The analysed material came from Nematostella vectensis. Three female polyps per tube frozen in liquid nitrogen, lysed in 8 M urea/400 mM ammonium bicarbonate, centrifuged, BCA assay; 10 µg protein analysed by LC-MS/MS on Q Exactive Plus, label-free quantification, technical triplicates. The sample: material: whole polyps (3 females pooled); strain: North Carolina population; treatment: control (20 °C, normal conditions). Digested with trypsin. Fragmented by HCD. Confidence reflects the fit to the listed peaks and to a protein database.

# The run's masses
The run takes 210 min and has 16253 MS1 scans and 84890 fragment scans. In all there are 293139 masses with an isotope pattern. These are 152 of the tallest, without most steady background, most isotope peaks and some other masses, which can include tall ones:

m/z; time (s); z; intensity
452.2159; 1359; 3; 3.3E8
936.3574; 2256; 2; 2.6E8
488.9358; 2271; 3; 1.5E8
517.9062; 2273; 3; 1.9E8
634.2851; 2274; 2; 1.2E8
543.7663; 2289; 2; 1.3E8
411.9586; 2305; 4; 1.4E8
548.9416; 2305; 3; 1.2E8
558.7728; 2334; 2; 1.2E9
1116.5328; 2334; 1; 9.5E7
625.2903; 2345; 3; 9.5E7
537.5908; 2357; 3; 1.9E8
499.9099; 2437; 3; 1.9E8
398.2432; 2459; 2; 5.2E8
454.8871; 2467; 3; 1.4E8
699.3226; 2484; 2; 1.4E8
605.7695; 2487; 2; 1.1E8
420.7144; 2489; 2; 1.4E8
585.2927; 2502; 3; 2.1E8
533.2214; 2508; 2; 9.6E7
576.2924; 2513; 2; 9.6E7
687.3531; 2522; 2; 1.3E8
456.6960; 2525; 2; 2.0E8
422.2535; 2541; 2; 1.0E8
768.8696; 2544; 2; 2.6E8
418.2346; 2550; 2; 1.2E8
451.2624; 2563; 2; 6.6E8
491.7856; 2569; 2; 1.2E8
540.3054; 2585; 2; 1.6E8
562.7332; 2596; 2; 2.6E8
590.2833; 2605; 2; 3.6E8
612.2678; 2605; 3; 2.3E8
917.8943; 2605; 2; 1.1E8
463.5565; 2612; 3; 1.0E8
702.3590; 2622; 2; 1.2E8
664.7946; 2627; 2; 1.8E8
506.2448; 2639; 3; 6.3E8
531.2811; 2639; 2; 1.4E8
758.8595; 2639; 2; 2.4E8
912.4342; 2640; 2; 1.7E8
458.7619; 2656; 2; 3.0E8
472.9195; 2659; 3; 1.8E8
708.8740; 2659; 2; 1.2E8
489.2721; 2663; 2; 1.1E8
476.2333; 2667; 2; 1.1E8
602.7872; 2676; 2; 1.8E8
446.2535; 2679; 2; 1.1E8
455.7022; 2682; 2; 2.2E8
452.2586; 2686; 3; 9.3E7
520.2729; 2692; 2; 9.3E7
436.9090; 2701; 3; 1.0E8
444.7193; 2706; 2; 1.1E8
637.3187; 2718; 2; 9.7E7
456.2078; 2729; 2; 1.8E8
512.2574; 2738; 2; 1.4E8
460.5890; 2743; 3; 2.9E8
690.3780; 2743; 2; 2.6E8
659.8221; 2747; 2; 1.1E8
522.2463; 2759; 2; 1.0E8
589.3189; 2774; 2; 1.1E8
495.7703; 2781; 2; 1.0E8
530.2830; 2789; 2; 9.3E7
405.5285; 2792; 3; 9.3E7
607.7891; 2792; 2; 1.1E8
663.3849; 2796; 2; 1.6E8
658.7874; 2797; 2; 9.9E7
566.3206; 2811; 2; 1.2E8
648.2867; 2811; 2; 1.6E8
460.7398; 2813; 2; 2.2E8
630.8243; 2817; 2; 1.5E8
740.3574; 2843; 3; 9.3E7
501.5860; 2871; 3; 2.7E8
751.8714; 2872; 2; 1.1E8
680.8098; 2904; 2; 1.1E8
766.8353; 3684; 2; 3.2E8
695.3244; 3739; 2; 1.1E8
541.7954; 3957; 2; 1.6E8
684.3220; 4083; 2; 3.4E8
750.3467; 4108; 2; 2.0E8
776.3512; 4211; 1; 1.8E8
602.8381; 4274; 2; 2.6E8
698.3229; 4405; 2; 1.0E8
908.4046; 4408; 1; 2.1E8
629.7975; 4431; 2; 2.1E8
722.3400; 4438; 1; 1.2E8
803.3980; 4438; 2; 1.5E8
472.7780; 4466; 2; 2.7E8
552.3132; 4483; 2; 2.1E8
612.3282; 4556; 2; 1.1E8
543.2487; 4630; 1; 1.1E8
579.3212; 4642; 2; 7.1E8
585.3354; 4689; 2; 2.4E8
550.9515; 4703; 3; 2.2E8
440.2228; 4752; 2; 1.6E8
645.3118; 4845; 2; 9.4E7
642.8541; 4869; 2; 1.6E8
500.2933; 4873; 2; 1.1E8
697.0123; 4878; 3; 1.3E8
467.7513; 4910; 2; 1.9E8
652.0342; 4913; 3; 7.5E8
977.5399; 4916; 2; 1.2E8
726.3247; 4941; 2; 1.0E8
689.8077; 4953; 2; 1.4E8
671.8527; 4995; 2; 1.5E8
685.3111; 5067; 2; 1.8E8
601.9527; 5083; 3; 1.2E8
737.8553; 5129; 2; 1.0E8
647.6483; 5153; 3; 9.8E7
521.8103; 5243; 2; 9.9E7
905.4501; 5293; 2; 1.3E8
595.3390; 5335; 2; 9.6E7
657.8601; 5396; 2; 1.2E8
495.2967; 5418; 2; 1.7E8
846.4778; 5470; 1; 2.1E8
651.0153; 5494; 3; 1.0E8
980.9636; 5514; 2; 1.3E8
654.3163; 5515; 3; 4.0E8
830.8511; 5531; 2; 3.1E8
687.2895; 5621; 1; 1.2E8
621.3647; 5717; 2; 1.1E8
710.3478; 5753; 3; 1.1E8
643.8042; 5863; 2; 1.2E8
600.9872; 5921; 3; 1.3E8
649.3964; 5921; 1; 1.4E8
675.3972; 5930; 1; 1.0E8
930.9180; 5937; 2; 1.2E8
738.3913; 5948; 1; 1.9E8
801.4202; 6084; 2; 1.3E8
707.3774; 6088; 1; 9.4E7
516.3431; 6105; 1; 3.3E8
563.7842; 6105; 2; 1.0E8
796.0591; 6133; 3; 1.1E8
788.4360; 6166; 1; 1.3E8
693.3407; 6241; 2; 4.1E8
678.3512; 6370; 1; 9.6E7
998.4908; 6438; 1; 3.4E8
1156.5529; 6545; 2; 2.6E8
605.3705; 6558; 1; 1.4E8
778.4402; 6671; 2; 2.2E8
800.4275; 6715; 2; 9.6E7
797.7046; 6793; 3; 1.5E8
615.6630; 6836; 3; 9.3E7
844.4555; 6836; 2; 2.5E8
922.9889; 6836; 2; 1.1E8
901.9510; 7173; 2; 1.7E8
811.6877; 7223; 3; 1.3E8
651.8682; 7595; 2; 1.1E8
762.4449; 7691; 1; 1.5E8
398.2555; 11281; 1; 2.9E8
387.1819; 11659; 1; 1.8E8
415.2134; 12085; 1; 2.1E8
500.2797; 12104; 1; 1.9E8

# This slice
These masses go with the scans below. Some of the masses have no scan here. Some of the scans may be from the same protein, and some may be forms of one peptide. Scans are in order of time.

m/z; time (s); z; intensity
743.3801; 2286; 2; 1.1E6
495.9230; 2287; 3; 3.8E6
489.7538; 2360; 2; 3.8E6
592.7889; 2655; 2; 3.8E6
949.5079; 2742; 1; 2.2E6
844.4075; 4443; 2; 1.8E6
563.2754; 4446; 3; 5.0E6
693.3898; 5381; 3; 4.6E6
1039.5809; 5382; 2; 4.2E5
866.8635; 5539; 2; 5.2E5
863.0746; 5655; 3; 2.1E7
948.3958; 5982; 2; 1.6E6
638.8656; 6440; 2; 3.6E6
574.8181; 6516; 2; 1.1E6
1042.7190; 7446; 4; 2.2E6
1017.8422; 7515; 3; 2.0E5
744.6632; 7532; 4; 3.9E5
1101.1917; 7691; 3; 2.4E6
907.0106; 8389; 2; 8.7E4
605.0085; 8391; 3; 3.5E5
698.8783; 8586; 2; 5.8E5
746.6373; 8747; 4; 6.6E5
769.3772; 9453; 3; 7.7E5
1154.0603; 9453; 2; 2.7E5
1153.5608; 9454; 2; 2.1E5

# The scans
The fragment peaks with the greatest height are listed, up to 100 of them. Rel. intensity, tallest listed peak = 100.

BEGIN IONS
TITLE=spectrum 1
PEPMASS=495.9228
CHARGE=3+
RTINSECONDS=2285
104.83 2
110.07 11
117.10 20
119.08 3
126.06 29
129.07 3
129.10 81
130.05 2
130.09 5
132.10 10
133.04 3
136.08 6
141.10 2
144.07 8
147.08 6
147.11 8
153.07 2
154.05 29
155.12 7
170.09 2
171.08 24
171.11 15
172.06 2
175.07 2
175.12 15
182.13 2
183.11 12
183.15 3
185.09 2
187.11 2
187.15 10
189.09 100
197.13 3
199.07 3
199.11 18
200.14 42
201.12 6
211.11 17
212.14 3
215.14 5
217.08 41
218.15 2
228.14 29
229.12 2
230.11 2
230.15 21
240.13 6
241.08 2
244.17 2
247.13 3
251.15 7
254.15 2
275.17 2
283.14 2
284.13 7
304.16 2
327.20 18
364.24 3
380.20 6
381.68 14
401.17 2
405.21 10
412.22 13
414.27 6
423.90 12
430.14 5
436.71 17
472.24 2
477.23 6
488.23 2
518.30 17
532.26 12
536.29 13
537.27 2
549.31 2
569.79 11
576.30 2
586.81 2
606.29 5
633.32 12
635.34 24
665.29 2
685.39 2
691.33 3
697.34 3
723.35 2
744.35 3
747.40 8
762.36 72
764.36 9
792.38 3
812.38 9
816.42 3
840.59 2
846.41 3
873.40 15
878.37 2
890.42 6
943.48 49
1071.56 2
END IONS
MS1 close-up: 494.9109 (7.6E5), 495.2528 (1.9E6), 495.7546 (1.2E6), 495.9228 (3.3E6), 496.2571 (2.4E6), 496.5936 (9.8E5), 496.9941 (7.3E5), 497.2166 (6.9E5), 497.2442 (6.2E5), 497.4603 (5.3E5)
Annotation: 189.09 a2, 943.48 y9, 217.08 b2, 635.34 y12++, 327.20 internal PTK, 536.29 y10++, 412.22 internal KPGE, 423.90 y12+++, 532.26 y5, 569.79 b11++, 132.10 y1, 284.13 internal PGE, 697.34 b7, 199.07 b2-H2O, 247.13 y2, 846.41 y8, 1071.56 y10, 401.17 internal PSTD, 472.24 y9++, 586.81 y11++, 229.12 y2-H2O
Potential peptides:
  SEPTKPGEKPSTDL - very strong, 99%

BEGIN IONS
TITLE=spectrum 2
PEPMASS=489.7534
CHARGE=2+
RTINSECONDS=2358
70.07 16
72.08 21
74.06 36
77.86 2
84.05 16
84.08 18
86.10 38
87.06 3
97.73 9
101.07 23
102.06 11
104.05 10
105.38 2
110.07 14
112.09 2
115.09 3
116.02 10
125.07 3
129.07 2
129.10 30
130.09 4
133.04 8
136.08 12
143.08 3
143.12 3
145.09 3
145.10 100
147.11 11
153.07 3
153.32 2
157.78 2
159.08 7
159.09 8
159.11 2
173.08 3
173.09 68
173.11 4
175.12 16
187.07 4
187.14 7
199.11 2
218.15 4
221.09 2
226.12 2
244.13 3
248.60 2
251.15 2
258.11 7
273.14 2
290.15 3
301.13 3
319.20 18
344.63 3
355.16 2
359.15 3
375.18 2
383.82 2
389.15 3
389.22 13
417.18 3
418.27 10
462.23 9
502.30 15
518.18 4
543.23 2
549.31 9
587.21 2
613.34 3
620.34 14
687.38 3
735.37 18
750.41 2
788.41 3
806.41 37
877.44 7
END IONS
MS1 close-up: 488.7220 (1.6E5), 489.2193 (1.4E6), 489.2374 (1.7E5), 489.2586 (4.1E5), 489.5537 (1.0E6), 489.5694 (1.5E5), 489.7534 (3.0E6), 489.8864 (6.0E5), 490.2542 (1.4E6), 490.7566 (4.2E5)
Annotation: 145.10 a2, 173.09 b2, 806.41 y8, 74.06 a1, 129.10 y1-H2O, 72.08 imm V, 84.08 imm K-NH3, 319.20 y3, 735.37 y7, 620.34 y6, 147.11 y1, 104.05 imm M, 418.27 y4, 549.31 y5, 877.44 y9, 258.11 internal AAD, 159.08 internal AD-CO, 187.07 internal AD, 218.15 y2, 130.09 y1-NH3, 244.13 b3, 115.09 internal AA-CO, 417.18 internal DAMV, 389.15 internal ADAM, 359.15 b4, 143.08 internal AA, 543.23 b6-H2O, 226.12 b3-H2O
Potential peptides:
  TAADAMVTAK - very strong, 99%

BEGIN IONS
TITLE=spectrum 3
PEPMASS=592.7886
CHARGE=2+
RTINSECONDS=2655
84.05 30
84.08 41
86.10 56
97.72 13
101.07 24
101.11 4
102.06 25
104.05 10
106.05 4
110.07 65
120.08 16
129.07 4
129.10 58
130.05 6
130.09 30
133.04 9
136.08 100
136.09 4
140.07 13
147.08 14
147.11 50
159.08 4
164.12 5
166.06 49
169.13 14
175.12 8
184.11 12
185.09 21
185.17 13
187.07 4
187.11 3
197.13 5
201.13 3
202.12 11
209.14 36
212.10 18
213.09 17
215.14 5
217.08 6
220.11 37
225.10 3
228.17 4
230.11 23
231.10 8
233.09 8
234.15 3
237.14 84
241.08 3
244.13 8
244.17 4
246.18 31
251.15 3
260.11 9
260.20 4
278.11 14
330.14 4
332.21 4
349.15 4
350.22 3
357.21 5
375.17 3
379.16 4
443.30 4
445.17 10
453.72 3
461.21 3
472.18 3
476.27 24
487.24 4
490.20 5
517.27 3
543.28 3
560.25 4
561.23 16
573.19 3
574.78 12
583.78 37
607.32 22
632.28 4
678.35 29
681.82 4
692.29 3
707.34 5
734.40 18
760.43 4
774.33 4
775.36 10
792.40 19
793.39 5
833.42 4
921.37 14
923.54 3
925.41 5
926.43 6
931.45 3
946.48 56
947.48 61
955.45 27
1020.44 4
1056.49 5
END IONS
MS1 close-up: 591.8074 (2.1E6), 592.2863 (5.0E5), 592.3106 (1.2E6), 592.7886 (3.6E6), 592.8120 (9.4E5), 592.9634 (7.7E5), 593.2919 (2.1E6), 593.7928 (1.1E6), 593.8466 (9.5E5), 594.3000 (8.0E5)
Annotation: 136.08 imm Y, 129.10 y1-H2O, 147.11 y1, 84.08 imm K-NH3, 583.78 precursor-H2O++, 246.18 y2, 130.09 y1-NH3, 84.05 imm E-H2O, 678.35 y6, 955.45 y8, 102.06 imm E, 101.07 a1, 476.27 y4, 230.11 b2, 607.32 y5, 792.40 y7, 212.10 b2-H2O, 213.09 b2-NH3, 561.23 b5-NH3, 921.37 b8-H2O, 202.12 a2, 775.36 y7-NH3, 104.05 imm M, 357.21 y3-H2O, 490.20 b4-NH3, 1056.49 y9, 349.15 internal YNA, 560.25 b5-H2O, 228.17 y2-H2O, 101.11 imm K, 379.16 internal TYN, 1020.44 b9-H2O, 461.21 internal MTEV, 375.17 b3-H2O
Potential peptides:
  QTYNAMTEVK - very strong, 99%

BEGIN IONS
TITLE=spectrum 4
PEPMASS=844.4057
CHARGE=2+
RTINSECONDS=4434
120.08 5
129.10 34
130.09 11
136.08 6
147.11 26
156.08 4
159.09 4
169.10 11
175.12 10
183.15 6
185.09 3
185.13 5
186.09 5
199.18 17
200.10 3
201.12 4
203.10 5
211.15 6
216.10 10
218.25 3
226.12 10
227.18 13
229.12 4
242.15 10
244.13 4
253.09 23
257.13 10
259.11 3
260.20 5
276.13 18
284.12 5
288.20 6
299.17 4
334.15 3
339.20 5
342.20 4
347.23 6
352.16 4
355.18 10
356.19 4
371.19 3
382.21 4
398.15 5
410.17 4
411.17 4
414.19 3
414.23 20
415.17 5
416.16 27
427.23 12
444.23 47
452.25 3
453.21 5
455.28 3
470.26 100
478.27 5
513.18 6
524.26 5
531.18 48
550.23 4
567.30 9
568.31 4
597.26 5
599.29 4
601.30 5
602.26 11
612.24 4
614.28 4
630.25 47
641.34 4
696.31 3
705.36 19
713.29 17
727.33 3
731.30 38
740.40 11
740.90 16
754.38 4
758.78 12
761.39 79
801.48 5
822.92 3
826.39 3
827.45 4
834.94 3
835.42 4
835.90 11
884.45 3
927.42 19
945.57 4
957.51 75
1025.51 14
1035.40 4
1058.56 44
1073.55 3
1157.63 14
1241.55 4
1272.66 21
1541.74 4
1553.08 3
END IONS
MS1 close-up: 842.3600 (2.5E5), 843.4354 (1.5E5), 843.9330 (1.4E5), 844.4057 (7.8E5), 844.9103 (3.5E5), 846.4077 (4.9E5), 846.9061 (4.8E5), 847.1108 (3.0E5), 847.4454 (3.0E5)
Annotation: 761.39 y7, 957.51 y9, 531.18 b4, 630.25 b5, 1058.56 y10, 731.30 b6, 129.10 y1-H2O, 416.16 b3, 147.11 y1, 253.09 internal DH, 1272.66 y12, 927.42 b8, 705.36 y13++, 713.29 b6-H2O, 1157.63 y11, 602.26 a5, 130.09 y1-NH3, 136.08 imm Y, 347.23 y3, 513.18 b4-H2O, 398.15 b3-H2O, 453.21 internal HDVT, 478.27 y4, 415.17 internal PGEM, 260.20 y2, 284.12 internal PGE, 201.12 internal VT, 352.16 internal HDV, 612.24 b5-H2O
Potential peptides:
  YDHDVTPVPGEMSLK - very strong, 99%

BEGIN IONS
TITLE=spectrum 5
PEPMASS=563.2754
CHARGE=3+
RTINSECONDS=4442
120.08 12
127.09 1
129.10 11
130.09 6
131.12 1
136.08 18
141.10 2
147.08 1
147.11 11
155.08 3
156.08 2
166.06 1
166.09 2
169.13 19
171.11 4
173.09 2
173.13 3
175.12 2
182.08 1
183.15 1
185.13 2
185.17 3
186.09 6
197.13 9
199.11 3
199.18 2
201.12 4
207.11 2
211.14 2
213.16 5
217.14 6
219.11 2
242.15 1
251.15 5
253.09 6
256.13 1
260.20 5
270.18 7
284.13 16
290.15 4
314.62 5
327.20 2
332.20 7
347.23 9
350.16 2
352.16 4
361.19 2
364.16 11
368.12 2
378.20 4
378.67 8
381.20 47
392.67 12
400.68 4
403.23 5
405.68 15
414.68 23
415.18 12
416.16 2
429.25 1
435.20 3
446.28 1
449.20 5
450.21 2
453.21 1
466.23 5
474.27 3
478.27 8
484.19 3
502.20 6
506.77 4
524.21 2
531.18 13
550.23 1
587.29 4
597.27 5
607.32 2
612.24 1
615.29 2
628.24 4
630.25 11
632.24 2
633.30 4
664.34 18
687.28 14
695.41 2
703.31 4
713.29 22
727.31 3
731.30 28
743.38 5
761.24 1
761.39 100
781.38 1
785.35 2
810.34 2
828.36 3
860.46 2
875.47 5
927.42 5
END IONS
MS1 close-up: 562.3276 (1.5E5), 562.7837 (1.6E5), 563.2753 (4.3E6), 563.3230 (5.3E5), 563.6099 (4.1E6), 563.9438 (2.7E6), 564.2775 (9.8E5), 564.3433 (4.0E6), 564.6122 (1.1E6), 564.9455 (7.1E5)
The same neutral mass as scan 4, in a different charge state and at about the same time. Shared peaks include scan 4's b5, b6, b8, y1, y2, y3, y4 and y7.
Annotation: 761.39 y7, 381.20 y7++, 731.30 b6, 414.68 b7++, 713.29 b6-H2O, 169.13 internal PV-CO, 664.34 y6, 136.08 imm Y, 284.13 internal PGE, 405.68 b7-H2O++, 531.18 b4, 129.10 y1-H2O, 630.25 b5, 147.11 y1, 197.13 internal PV, 347.23 y3, 478.27 y4, 130.09 y1-NH3, 502.20 internal PGEMS, 253.09 internal DH, 260.20 y2, 743.38 y7-H2O, 927.42 b8, 171.11 internal TP-CO, 201.12 internal VT, 703.31 a6, 199.11 internal TP, 155.08 internal PG, 828.36 b7, 173.13 internal VT-CO, 416.16 b3, 810.34 b7-H2O, 368.12 internal DHD, 607.32 y5, 860.46 y8, 615.29 internal PGEMSL, 127.09 internal PG-CO, 453.21 internal HDVT, 612.24 b5-H2O
Potential peptides:
  YDHDVTPVPGEMSLK - very strong, 99%

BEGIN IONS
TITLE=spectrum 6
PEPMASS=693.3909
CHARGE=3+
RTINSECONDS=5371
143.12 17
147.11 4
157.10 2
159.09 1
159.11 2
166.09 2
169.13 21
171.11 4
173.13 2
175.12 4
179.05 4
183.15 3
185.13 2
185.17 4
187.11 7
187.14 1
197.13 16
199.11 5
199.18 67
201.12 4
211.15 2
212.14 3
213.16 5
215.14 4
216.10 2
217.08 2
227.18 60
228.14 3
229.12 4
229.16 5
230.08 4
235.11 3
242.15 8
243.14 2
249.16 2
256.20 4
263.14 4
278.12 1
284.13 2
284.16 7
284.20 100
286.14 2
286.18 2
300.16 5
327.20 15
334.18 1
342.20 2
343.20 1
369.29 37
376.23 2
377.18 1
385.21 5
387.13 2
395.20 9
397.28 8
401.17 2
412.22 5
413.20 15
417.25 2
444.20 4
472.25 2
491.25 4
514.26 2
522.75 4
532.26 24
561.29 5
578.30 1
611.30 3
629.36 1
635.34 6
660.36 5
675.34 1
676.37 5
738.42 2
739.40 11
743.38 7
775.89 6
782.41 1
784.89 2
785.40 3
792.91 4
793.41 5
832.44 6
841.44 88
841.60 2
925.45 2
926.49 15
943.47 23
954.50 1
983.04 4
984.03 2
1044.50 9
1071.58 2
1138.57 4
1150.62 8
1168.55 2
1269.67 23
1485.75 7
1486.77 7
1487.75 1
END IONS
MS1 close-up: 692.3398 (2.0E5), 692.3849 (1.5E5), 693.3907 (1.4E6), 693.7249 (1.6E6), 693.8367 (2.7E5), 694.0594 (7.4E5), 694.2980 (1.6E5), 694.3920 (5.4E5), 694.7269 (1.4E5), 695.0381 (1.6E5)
Compared with scan 1, the neutral mass is about 592.40 Da heavier. Shared peaks include scan 1's y5, y9, y9++ and y12++.
Annotation: 284.20 b3, 841.44 y16++, 199.18 a2, 227.18 b2, 369.29 a4, 532.26 y5, 943.47 y9, 1269.67 y12, 169.13 internal PV-CO, 143.12 internal LG-CO, 197.13 internal PV, 926.49 y18++, 413.20 internal PVSE, 327.20 internal PTK, 397.28 b4, 284.16 internal PVS, 743.38 y14++, 187.11 internal VS, 1485.75 y14, 635.34 y12++, 832.44 y16-H2O++, 412.22 internal KPGE, 793.41 y15++ 13C, 660.36 y6, 199.11 internal PT, 792.91 y15++, 171.11 internal LG, 256.20 a3, 229.12 y2-H2O, 983.04 y19++, 611.30 internal PVSEPT, 183.15 internal IP-CO, 217.08 internal SE, 401.17 internal PSTD, 159.11 internal VS-CO, 286.14 internal PST, 211.15 internal IP, 514.26 y5-H2O, 472.25 y9++, 578.30 y11-NH3++
Potential peptides:
  ILGIPVSEPTKPGEKPSTDL - very strong, 99%

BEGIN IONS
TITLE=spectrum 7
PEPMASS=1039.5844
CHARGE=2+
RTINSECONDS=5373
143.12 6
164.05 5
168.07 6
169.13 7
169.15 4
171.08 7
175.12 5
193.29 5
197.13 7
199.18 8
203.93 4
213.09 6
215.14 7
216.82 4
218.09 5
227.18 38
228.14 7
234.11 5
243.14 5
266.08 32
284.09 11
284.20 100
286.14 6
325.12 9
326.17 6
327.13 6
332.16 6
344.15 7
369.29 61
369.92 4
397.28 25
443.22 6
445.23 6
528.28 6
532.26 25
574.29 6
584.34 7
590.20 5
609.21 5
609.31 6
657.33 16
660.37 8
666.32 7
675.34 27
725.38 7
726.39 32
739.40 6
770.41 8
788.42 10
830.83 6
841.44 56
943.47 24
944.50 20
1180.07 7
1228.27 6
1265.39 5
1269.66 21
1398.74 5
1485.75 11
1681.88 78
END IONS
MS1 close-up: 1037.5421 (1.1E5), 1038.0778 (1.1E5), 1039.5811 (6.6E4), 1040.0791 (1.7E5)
Same neutral mass as scan 6, at another charge and at about the same time. The peaks in common include that scan's b3, b4, y5, y6, y9, y12, y14 and y16++.
Annotation: 284.20 b3, 1681.88 y16, 369.29 a4, 841.44 y16++, 227.18 b2, 532.26 y5, 397.28 b4, 943.47 y9, 1269.66 y12, 1485.75 y14, 199.18 a2, 660.37 y6, 169.13 internal PV-CO, 197.13 internal PV, 286.14 internal PST
Potential peptides:
  ILGIPVSEPTKPGEKPSTDL - strong, 90%

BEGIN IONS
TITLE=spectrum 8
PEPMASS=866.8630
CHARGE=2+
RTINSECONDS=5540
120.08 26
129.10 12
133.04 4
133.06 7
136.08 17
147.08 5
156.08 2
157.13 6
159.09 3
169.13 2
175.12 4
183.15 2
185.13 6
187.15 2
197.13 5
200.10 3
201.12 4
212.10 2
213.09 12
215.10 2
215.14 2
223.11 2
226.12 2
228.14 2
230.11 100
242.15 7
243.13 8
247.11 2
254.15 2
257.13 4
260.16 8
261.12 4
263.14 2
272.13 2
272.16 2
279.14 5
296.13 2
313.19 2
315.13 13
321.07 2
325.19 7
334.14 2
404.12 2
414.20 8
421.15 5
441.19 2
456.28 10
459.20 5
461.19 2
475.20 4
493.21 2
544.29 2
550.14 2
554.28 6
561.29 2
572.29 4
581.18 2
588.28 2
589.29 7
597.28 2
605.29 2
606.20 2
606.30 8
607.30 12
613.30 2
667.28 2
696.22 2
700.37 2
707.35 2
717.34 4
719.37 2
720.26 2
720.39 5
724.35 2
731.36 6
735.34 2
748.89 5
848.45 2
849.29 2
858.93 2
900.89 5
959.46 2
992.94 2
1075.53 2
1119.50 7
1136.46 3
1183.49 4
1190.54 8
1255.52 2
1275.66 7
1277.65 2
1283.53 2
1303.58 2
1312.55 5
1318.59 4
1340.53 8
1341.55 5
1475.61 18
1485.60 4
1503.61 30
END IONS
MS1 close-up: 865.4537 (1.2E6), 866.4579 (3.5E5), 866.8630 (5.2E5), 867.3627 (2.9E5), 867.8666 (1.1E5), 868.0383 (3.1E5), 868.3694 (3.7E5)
Annotation: 230.11 y2, 1503.61 b13, 120.08 imm F, 1475.61 a13, 136.08 imm Y, 213.09 y2-NH3, 1340.53 b12, 133.06 y1, 1312.55 y11, 1485.60 b13-H2O, 1183.49 y10, 1136.46 b10, 334.14 internal EFG, 1283.53 b11, 212.10 y2-H2O, 1255.52 a11
Potential peptides:
  GDFTEDDAREFGYPN - very strong, 99%

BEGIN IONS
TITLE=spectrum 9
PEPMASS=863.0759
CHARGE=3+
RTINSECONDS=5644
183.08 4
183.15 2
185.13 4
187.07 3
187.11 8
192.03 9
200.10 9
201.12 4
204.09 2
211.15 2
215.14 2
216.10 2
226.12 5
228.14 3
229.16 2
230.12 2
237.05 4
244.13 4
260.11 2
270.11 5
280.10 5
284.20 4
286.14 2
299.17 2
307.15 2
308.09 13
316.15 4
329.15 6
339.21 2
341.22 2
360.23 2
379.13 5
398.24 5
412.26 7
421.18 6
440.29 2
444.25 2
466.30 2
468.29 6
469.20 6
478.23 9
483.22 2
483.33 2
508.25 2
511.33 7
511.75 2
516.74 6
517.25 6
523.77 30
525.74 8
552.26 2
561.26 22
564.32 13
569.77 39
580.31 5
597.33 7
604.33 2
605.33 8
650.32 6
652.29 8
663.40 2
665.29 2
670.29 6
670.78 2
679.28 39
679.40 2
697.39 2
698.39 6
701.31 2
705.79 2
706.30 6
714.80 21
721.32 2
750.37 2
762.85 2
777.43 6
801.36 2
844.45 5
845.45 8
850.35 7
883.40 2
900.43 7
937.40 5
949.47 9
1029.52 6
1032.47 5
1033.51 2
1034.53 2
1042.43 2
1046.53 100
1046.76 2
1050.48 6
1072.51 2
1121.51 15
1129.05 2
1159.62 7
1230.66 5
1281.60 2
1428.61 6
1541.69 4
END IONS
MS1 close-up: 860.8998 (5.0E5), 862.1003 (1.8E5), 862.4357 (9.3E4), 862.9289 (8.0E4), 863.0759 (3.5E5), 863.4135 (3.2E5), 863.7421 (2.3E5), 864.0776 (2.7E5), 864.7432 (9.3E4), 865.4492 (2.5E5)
Annotation: none made
Potential peptides: not identified

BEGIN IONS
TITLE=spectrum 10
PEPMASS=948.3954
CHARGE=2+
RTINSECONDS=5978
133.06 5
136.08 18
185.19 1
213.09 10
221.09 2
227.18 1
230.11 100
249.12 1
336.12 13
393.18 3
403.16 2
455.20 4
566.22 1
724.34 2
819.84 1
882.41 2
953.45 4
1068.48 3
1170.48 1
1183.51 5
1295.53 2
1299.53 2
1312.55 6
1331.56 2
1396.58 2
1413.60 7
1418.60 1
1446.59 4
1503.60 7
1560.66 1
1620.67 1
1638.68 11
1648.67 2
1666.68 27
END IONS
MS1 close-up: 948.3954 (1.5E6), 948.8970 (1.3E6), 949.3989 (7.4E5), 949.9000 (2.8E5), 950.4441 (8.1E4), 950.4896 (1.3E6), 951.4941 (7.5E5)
Compared with scan 8, this peptide measures about 163.06 Da heavier. Recurring here: scan 8's y1, y2, y10 and y11. Shifted by that mass: that scan's b10 to 1299.53 (b11 here), b11 to 1446.59 (b12 here), b12 to 1503.60 (b13 here), b13 to 1666.68 (b14 here).
Annotation: 230.11 y2, 1666.68 b14, 136.08 imm Y, 336.12 b3, 1638.68 a14, 213.09 y2-NH3, 1413.60 y12, 1503.60 b13, 1312.55 y11, 133.06 y1, 1183.51 y10, 1446.59 b12, 953.45 y8, 393.18 y3, 1068.48 y9, 221.09 b2, 882.41 y7, 1396.58 y12-NH3, 1299.53 b11, 1295.53 y11-NH3, 1648.67 b14-H2O, 1170.48 b10, 1560.66 y13, 1418.60 a12, 249.12 internal FT, 566.22 b5-H2O
Potential peptides:
  YGDFTEDDAREFGYPN - very strong, 99%

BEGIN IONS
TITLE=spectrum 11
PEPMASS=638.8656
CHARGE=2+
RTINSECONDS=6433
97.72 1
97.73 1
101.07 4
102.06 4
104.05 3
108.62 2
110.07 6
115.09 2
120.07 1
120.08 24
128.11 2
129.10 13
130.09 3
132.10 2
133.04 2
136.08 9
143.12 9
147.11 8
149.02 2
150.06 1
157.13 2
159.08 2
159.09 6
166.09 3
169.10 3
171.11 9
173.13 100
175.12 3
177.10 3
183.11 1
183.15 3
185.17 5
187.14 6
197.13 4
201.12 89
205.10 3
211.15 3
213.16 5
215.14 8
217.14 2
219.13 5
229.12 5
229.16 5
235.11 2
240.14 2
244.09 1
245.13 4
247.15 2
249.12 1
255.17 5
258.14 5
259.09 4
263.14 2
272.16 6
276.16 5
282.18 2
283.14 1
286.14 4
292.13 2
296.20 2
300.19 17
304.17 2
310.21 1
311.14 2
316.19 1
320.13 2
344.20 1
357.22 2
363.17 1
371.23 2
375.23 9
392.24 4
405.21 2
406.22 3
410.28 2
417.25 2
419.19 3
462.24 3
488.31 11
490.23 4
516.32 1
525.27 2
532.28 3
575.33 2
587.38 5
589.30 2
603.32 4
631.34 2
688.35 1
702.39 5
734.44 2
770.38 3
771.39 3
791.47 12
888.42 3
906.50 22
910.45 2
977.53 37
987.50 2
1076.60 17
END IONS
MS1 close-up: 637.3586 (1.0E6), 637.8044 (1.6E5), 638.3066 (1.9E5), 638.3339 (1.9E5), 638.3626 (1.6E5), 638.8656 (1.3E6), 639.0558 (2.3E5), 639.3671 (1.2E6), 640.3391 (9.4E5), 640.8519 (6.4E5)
Annotation: 173.13 a2, 201.12 b2, 977.53 y9, 120.08 imm F, 906.50 y8, 1076.60 y10, 300.19 b3, 129.10 y1-H2O, 791.47 y7, 488.31 y4, 143.12 internal VA-CO, 171.11 internal VA, 375.23 y3, 147.11 y1, 276.16 y2, 258.14 y2-H2O, 213.16 internal LV, 229.12 internal VE, 587.38 y5, 185.17 internal LV-CO, 102.06 imm E, 286.14 internal VAD, 419.19 internal DGFV, 205.10 internal GF, 130.09 y1-NH3, 177.10 internal GF-CO, 734.44 y6, 417.25 internal GFVL, 320.13 internal DGF, 304.17 internal GFV, 247.15 internal FV, 371.23 b4, 282.18 b3-H2O, 525.27 b6-H2O, 357.22 y3-H2O, 244.09 internal ADG, 183.11 b2-H2O
Potential peptides:
  SLVADGFVLVEK - very strong, 99%

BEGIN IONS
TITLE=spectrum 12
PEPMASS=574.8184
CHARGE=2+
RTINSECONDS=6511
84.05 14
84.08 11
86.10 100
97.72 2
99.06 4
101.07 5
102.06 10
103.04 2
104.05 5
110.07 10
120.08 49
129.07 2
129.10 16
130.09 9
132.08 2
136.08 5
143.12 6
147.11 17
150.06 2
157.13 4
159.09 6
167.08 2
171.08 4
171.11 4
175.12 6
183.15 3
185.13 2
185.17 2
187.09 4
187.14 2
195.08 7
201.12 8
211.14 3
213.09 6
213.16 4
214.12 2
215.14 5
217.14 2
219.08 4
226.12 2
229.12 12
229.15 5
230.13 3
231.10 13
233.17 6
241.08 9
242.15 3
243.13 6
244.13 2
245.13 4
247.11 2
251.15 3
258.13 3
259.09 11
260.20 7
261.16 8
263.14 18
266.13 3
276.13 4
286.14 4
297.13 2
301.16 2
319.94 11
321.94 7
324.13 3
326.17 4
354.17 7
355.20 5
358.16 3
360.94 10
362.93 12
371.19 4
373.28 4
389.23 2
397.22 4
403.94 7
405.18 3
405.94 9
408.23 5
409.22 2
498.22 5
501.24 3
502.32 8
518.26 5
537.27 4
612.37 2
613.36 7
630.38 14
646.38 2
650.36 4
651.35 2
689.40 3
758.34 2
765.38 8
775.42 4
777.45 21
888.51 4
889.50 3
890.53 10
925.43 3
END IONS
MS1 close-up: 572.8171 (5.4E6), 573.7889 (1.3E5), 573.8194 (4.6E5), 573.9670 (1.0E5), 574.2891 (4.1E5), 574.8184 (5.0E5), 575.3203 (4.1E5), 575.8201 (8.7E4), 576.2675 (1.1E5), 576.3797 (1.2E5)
Annotation: 86.10 imm L/I, 120.08 imm F, 777.45 y6, 147.11 y1, 129.10 y1-H2O, 84.05 imm E-H2O, 630.38 y5, 231.10 a2, 84.08 imm K-NH3, 259.09 b2, 890.53 y7, 102.06 a1, 241.08 b2-H2O, 130.09 y1-NH3, 502.32 y4, 354.17 b3-H2O, 613.36 y5-NH3, 260.20 y2, 243.13 internal EL, 518.26 internal ELFQ, 215.14 internal EL-CO, 101.07 imm Q, 371.19 internal QEL, 373.28 y3, 276.13 internal FQ, 405.18 internal FQE, 501.24 b4-H2O, 612.37 y5-H2O, 389.23 y6++, 758.34 b6-H2O
Potential peptides:
  EELFQELIK - very strong, 99%

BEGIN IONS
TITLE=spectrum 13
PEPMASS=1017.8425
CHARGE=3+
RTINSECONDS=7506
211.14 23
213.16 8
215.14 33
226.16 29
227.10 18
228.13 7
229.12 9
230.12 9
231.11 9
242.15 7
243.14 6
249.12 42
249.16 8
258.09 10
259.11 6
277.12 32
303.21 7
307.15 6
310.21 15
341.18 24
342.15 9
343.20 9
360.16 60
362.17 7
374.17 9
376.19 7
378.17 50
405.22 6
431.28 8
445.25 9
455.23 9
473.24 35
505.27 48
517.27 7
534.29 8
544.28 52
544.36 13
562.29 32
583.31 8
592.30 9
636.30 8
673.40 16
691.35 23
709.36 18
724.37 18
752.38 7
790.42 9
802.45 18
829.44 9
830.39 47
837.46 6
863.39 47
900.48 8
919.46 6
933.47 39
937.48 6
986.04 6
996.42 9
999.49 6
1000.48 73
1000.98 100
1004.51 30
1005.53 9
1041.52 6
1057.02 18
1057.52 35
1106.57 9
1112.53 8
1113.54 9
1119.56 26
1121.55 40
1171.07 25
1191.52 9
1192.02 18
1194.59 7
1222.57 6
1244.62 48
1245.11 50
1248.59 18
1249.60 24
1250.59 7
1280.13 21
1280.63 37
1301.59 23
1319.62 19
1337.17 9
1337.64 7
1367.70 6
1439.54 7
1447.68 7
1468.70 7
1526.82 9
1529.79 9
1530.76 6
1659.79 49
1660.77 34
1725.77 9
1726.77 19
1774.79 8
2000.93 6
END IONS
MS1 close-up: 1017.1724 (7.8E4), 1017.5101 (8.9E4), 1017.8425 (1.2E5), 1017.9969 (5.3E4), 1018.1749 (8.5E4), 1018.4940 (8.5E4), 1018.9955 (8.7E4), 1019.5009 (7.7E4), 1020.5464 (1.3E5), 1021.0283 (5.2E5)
Annotation: 1000.48 y17++, 360.16 b3-H2O, 544.28 b5-H2O, 378.17 b3, 1659.79 y14, 1244.62 y21++, 830.39 y14++, 249.12 a2, 1121.55 y19++, 933.47 y7, 1280.63 y22++ 13C, 473.24 b4-H2O, 1057.52 y18++ 13C, 215.14 internal TL, 277.12 b2, 562.29 b5, 1004.51 y8, 226.16 internal PK, 1119.56 y9, 1171.07 y20++, 1249.60 y10 13C, 341.18 internal PKD, 1301.59 b23-NH3++, 691.35 b6-H2O, 211.14 internal LP, 1280.13 y22++, 1319.62 y11, 709.36 b6, 1248.59 y10, 802.45 y6, 1057.02 y18++, 673.40 y5, 544.36 y4, 790.42 b7-H2O, 229.12 internal VE, 1112.53 y19-H2O++, 431.28 y3, 1774.79 y15, 303.21 y2, 242.15 internal LQ, 376.19 internal FVE, 1447.68 y12, 919.46 b8-H2O, 259.11 b2-H2O, 243.14 internal EL, 937.48 b8
Potential peptides:
  EFTLAFVELPKDPDQAEDAMEELQKR with an M+2 precursor - very strong, 99%

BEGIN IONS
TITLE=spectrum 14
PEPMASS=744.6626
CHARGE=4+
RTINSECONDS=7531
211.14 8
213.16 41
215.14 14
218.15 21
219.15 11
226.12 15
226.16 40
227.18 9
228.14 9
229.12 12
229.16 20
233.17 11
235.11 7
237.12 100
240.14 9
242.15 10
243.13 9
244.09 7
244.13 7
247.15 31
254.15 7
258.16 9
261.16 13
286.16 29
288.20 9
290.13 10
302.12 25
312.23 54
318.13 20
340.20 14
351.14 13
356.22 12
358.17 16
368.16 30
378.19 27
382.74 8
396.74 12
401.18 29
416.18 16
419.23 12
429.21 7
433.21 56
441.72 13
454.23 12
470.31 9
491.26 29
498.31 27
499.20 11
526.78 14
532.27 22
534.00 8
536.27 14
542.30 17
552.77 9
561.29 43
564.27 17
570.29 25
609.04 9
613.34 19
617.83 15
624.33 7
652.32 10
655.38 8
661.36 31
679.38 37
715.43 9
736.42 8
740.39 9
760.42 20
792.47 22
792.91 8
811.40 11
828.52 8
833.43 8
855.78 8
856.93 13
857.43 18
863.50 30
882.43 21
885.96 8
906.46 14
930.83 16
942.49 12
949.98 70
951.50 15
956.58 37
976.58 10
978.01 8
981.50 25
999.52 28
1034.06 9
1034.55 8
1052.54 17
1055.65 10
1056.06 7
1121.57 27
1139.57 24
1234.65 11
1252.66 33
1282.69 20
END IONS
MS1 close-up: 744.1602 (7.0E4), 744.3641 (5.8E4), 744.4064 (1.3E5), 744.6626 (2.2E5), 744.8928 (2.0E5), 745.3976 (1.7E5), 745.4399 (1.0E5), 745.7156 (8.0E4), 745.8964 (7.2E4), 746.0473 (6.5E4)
Annotation: 949.98 y16++, 661.36 y6, 863.50 b8, 999.52 y17++, 218.15 y2, 760.42 y7, 857.43 y14++ 13C, 906.46 y15++, 856.93 y14++, 976.58 b9, 1034.06 b18++, 1056.06 y18++
Potential peptides:
  AIPKPVEQIVSVEDRYELFVEQSVAK with an M+2 precursor - strong, 90%

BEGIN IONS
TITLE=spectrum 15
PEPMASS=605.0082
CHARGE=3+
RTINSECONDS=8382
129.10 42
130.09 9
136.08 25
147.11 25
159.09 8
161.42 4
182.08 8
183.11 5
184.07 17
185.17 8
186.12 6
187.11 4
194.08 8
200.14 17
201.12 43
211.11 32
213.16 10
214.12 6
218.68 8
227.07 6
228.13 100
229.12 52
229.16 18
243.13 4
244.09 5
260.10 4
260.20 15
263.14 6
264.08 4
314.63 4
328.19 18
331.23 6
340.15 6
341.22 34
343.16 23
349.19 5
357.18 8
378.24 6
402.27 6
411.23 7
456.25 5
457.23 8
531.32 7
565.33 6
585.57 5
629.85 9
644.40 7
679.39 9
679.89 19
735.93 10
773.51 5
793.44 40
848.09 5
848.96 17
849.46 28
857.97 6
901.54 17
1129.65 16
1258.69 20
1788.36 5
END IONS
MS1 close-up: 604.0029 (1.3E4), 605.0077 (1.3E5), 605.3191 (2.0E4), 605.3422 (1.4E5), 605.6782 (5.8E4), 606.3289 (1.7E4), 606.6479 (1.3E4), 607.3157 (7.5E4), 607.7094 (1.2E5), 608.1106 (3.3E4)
Annotation: 228.13 b2, 229.12 internal DL, 201.12 internal DL-CO, 129.10 y1-H2O, 793.44 y14++, 211.11 b2-NH3, 849.46 y15-NH3++ 13C, 147.11 y1, 343.16 b3, 1258.69 y11, 328.19 internal DLV, 848.96 y15-NH3++, 200.14 a2, 901.54 y8, 1129.65 y10, 260.20 y2, 213.16 internal LV, 735.93 y13++, 130.09 y1-NH3, 629.85 y11++, 679.39 y12++, 357.18 internal QDL, 185.17 internal LV-CO, 457.23 internal DLVE, 644.40 y6, 531.32 y5, 402.27 y4, 378.24 y7-NH3++, 565.33 y10++, 331.23 y3, 244.09 internal QD, 456.25 b4, 243.13 internal IE
Potential peptides:
  VQDLVEDIEKLEAALK - very strong, 99%

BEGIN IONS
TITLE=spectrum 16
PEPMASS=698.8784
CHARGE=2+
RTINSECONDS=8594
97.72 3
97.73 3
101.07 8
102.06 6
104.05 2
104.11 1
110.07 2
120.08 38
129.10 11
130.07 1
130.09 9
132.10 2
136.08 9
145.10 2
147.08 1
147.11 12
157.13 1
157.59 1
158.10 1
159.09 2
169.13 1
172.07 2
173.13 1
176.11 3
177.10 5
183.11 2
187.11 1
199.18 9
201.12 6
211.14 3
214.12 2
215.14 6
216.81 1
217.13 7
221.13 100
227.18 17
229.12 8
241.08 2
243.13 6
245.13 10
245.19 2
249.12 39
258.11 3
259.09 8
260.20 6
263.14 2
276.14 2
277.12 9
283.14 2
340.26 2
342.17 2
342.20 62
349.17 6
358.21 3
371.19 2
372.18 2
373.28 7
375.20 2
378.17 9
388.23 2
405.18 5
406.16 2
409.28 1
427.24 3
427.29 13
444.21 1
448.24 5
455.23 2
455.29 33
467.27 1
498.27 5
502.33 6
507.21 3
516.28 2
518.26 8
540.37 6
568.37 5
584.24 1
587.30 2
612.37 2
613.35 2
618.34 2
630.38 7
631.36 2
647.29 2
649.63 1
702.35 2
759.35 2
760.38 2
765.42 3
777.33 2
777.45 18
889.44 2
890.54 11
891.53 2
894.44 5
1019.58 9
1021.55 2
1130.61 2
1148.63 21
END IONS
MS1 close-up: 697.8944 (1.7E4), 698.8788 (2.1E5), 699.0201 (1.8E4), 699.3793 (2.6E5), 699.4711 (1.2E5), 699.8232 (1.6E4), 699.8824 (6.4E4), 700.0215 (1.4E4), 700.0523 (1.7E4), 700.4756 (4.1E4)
Against scan 12, the neutral mass is about 248.12 Da heavier. The peaks in common include scan 12's y1, y2, y3, y4, y5, y6 and y7. Shifted by that mass: scan 12's b2 to 507.21 (b4 here).
Annotation: 221.13 a2, 249.12 b2, 120.08 imm F, 1148.63 y9, 777.45 y6, 227.18 internal LI, 147.11 y1, 890.54 y7, 129.10 y1-H2O, 1019.58 y8, 378.17 b3, 130.09 y1-NH3, 199.18 internal LI-CO, 277.12 internal FE, 518.26 internal ELFQ, 259.09 internal EE, 101.07 imm Q, 630.38 y5, 373.28 y3, 215.14 internal EL-CO, 502.33 y4, 260.20 y2, 243.13 internal EL, 102.06 imm E, 405.18 internal FQE, 258.11 internal QE, 507.21 b4, 276.14 internal FQ, 1130.61 y9-H2O, 406.16 internal FEE, 241.08 internal EE-H2O, 372.18 internal EEL, 612.37 y5-H2O, 613.35 y5-NH3, 371.19 internal QEL
Potential peptides:
  TFEELFQELIK - very strong, 99%

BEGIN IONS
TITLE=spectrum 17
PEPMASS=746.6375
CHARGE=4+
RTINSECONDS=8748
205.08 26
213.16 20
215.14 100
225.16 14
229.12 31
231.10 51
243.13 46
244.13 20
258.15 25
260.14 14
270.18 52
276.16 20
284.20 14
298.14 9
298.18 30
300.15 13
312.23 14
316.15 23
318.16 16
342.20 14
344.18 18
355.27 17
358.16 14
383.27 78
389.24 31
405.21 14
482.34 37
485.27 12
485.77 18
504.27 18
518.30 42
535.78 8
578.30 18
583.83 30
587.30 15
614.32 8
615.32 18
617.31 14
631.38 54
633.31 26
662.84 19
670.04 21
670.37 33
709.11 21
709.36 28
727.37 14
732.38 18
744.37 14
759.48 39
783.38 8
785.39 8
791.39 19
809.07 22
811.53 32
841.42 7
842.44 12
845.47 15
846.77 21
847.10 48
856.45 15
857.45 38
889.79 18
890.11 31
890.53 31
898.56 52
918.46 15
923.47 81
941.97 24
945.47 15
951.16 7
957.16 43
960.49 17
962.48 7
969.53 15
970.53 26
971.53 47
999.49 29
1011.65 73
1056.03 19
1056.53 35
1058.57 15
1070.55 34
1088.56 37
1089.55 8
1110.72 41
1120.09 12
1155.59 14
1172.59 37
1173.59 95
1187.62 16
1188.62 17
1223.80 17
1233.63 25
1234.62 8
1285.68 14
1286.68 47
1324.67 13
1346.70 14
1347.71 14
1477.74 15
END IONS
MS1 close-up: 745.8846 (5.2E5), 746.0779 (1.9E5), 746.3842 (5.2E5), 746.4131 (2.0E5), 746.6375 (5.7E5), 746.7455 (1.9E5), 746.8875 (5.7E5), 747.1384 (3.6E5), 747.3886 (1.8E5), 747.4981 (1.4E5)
Annotation: 215.14 b2, 923.47 y24+++, 847.10 y22+++ 13C, 957.16 y25+++, 1088.56 y9, 1056.53 y18++ 13C, 1070.55 y9-H2O, 389.24 y3, 298.18 b3-H2O, 999.49 y17++, 633.31 y5, 258.15 y2-H2O, 941.97 y16++, 809.07 y21+++, 846.77 y22+++, 276.16 y2, 1056.03 y18++, 791.39 y13++, 662.84 y11++, 344.18 internal TEL, 504.27 y4, 732.38 y6, 889.79 y23+++, 1188.62 y10 13C, 960.49 y8, 1187.62 y10, 845.47 y7, 727.37 y12++, 358.16 internal EDI, 342.20 internal LVE, 744.37 b7, 1324.67 y11, 1120.09 y19++, 535.78 y9-H2O++, 785.39 y20+++
Potential peptides:
  ITTELADKLDGMIQEHVQDLVEDIEK with an M+1 precursor - very strong, 99%

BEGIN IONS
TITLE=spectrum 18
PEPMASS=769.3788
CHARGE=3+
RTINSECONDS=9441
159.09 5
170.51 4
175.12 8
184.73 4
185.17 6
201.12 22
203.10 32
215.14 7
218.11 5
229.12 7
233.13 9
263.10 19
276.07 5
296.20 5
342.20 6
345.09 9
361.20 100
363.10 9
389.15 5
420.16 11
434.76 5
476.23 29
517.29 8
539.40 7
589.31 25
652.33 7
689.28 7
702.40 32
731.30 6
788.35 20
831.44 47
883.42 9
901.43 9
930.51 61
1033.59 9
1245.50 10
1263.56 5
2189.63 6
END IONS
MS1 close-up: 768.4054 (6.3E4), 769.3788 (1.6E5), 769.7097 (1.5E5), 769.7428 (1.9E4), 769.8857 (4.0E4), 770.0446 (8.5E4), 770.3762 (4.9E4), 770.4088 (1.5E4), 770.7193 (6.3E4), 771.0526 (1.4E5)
Annotation: 361.20 y2, 930.51 y7, 831.44 y6, 702.40 y5, 476.23 y3, 589.31 y4, 201.12 internal SI, 788.35 b8, 1245.50 b12-H2O, 345.09 internal C[Carbamidomethyl]DS-H2O, 883.42 b9-H2O, 901.43 b9, 363.10 internal C[Carbamidomethyl]DS, 175.12 y1, 229.12 internal VE, 689.28 b7, 342.20 internal IVE, 159.09 imm W, 276.07 internal C[Carbamidomethyl]D, 389.15 internal LC[Carbamidomethyl]D
Potential peptides:
  SGGTEEQVLC[Carbamidomethyl]DSIVELIDWR - very strong, 99%

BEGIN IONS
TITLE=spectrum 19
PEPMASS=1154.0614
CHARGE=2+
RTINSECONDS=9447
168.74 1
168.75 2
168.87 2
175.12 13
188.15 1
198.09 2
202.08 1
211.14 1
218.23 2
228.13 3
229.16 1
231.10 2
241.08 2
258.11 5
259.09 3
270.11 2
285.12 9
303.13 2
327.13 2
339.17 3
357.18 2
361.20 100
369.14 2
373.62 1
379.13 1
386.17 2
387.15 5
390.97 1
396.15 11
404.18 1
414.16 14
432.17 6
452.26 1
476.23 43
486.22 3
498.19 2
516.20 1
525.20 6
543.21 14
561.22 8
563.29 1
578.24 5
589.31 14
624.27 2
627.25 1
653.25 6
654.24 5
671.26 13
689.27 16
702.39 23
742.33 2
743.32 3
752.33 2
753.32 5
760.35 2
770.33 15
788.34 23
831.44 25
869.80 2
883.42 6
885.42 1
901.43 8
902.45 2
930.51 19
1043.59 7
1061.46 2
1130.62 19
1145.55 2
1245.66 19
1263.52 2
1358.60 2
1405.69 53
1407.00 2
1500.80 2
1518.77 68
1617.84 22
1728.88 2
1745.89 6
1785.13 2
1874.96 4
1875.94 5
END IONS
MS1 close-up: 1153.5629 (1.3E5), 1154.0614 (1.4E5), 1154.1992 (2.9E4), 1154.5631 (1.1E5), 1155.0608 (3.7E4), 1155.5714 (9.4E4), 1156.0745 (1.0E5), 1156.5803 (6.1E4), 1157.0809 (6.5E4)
Annotation: 361.20 y2, 1518.77 y12, 1405.69 y11, 476.23 y3, 831.44 y6, 788.34 b8, 702.39 y5, 1617.84 y13, 1130.62 y9, 1245.66 y10, 930.51 y7, 689.27 b7, 770.33 b8-H2O, 414.16 b5-H2O, 543.21 b6-H2O, 589.31 y4, 175.12 y1, 671.26 b7-H2O, 285.12 b4-H2O, 561.22 b6, 901.43 b9, 1043.59 y8, 883.42 b9-H2O, 1745.89 y14, 432.17 b5, 258.11 internal EQ, 387.15 internal EEQ, 228.13 internal QV, 259.09 internal EE, 339.17 internal EQV-H2O, 486.22 internal EEQV, 369.14 internal EEQ-H2O, 1061.46 b10, 303.13 b4, 357.18 internal EQV, 1263.52 b12, 241.08 internal EE-H2O, 760.35 a8, 1358.60 b13-H2O, 1728.88 y14-NH3, 231.10 internal TE, 404.18 a5, 202.08 b3
Potential peptides:
  SGGTEEQVLC[Carbamidomethyl]DSIVELIDWR with an M+1 precursor - very strong, 99%

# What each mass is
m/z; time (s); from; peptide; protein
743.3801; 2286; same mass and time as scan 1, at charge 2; SEPTKPGEKPSTDL; PH domain-containing protein (A7RMV2)
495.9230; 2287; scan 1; SEPTKPGEKPSTDL; PH domain-containing protein (A7RMV2)
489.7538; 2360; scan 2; TAADAMVTAK; PH domain-containing protein (A7RMV2)
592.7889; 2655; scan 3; QTYNAMTEVK; PH domain-containing protein (A7RMV2)
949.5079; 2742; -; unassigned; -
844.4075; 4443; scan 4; YDHDVTPVPGEMSLK; PH domain-containing protein (A7RMV2)
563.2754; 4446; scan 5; YDHDVTPVPGEMSLK; PH domain-containing protein (A7RMV2)
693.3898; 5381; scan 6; ILGIPVSEPTKPGEKPSTDL; PH domain-containing protein (A7RMV2)
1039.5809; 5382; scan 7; ILGIPVSEPTKPGEKPSTDL; PH domain-containing protein (A7RMV2)
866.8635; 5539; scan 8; GDFTEDDAREFGYPN; Staphylococcal nuclease domain-containing protein 1 (A7RXU0)
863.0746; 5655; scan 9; unassigned; -
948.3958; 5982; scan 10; YGDFTEDDAREFGYPN; Staphylococcal nuclease domain-containing protein 1 (A7RXU0)
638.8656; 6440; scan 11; SLVADGFVLVEK; Staphylococcal nuclease domain-containing protein 1 (A7RXU0)
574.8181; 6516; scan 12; EELFQELIK; PH domain-containing protein (A7RMV2)
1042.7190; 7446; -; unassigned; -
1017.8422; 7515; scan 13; EFTLAFVELPKDPDQAEDAMEELQKR with an M+2 precursor; Staphylococcal nuclease domain-containing protein 1 (A7RXU0)
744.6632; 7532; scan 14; AIPKPVEQIVSVEDRYELFVEQSVAK with an M+2 precursor; PH domain-containing protein (A7RMV2)
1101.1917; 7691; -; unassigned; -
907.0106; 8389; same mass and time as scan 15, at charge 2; VQDLVEDIEKLEAALK; PH domain-containing protein (A7RMV2)
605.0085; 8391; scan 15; VQDLVEDIEKLEAALK; PH domain-containing protein (A7RMV2)
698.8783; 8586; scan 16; TFEELFQELIK; PH domain-containing protein (A7RMV2)
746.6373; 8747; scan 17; ITTELADKLDGMIQEHVQDLVEDIEK with an M+1 precursor; PH domain-containing protein (A7RMV2)
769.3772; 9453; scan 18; SGGTEEQVLC[Carbamidomethyl]DSIVELIDWR; PH domain-containing protein (A7RMV2)
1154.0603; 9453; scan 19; SGGTEEQVLC[Carbamidomethyl]DSIVELIDWR with an M+1 precursor; PH domain-containing protein (A7RMV2)
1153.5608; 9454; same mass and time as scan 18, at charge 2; SGGTEEQVLC[Carbamidomethyl]DSIVELIDWR; PH domain-containing protein (A7RMV2)

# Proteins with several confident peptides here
- Scans 1, 2, 3, 4, 5, 6, 7, 12, 14, 15, 16, 17, 18 and 19: 11 peptides of PH domain-containing protein (NEMVEDRAFT_v1g239456, A7RMV2). These scans cover residues 101-120, 191-222, 279-288, 324-334, 344-353, 360-374, 402-427 and 432-451 of its 451 residues.
- Scans 8, 10, 11 and 13: 4 peptides of Staphylococcal nuclease domain-containing protein 1 (NEMVEDRAFT_v1g183195, A7RXU0). These scans cover residues 783-808, 841-852 and 882-897 of its 897 residues.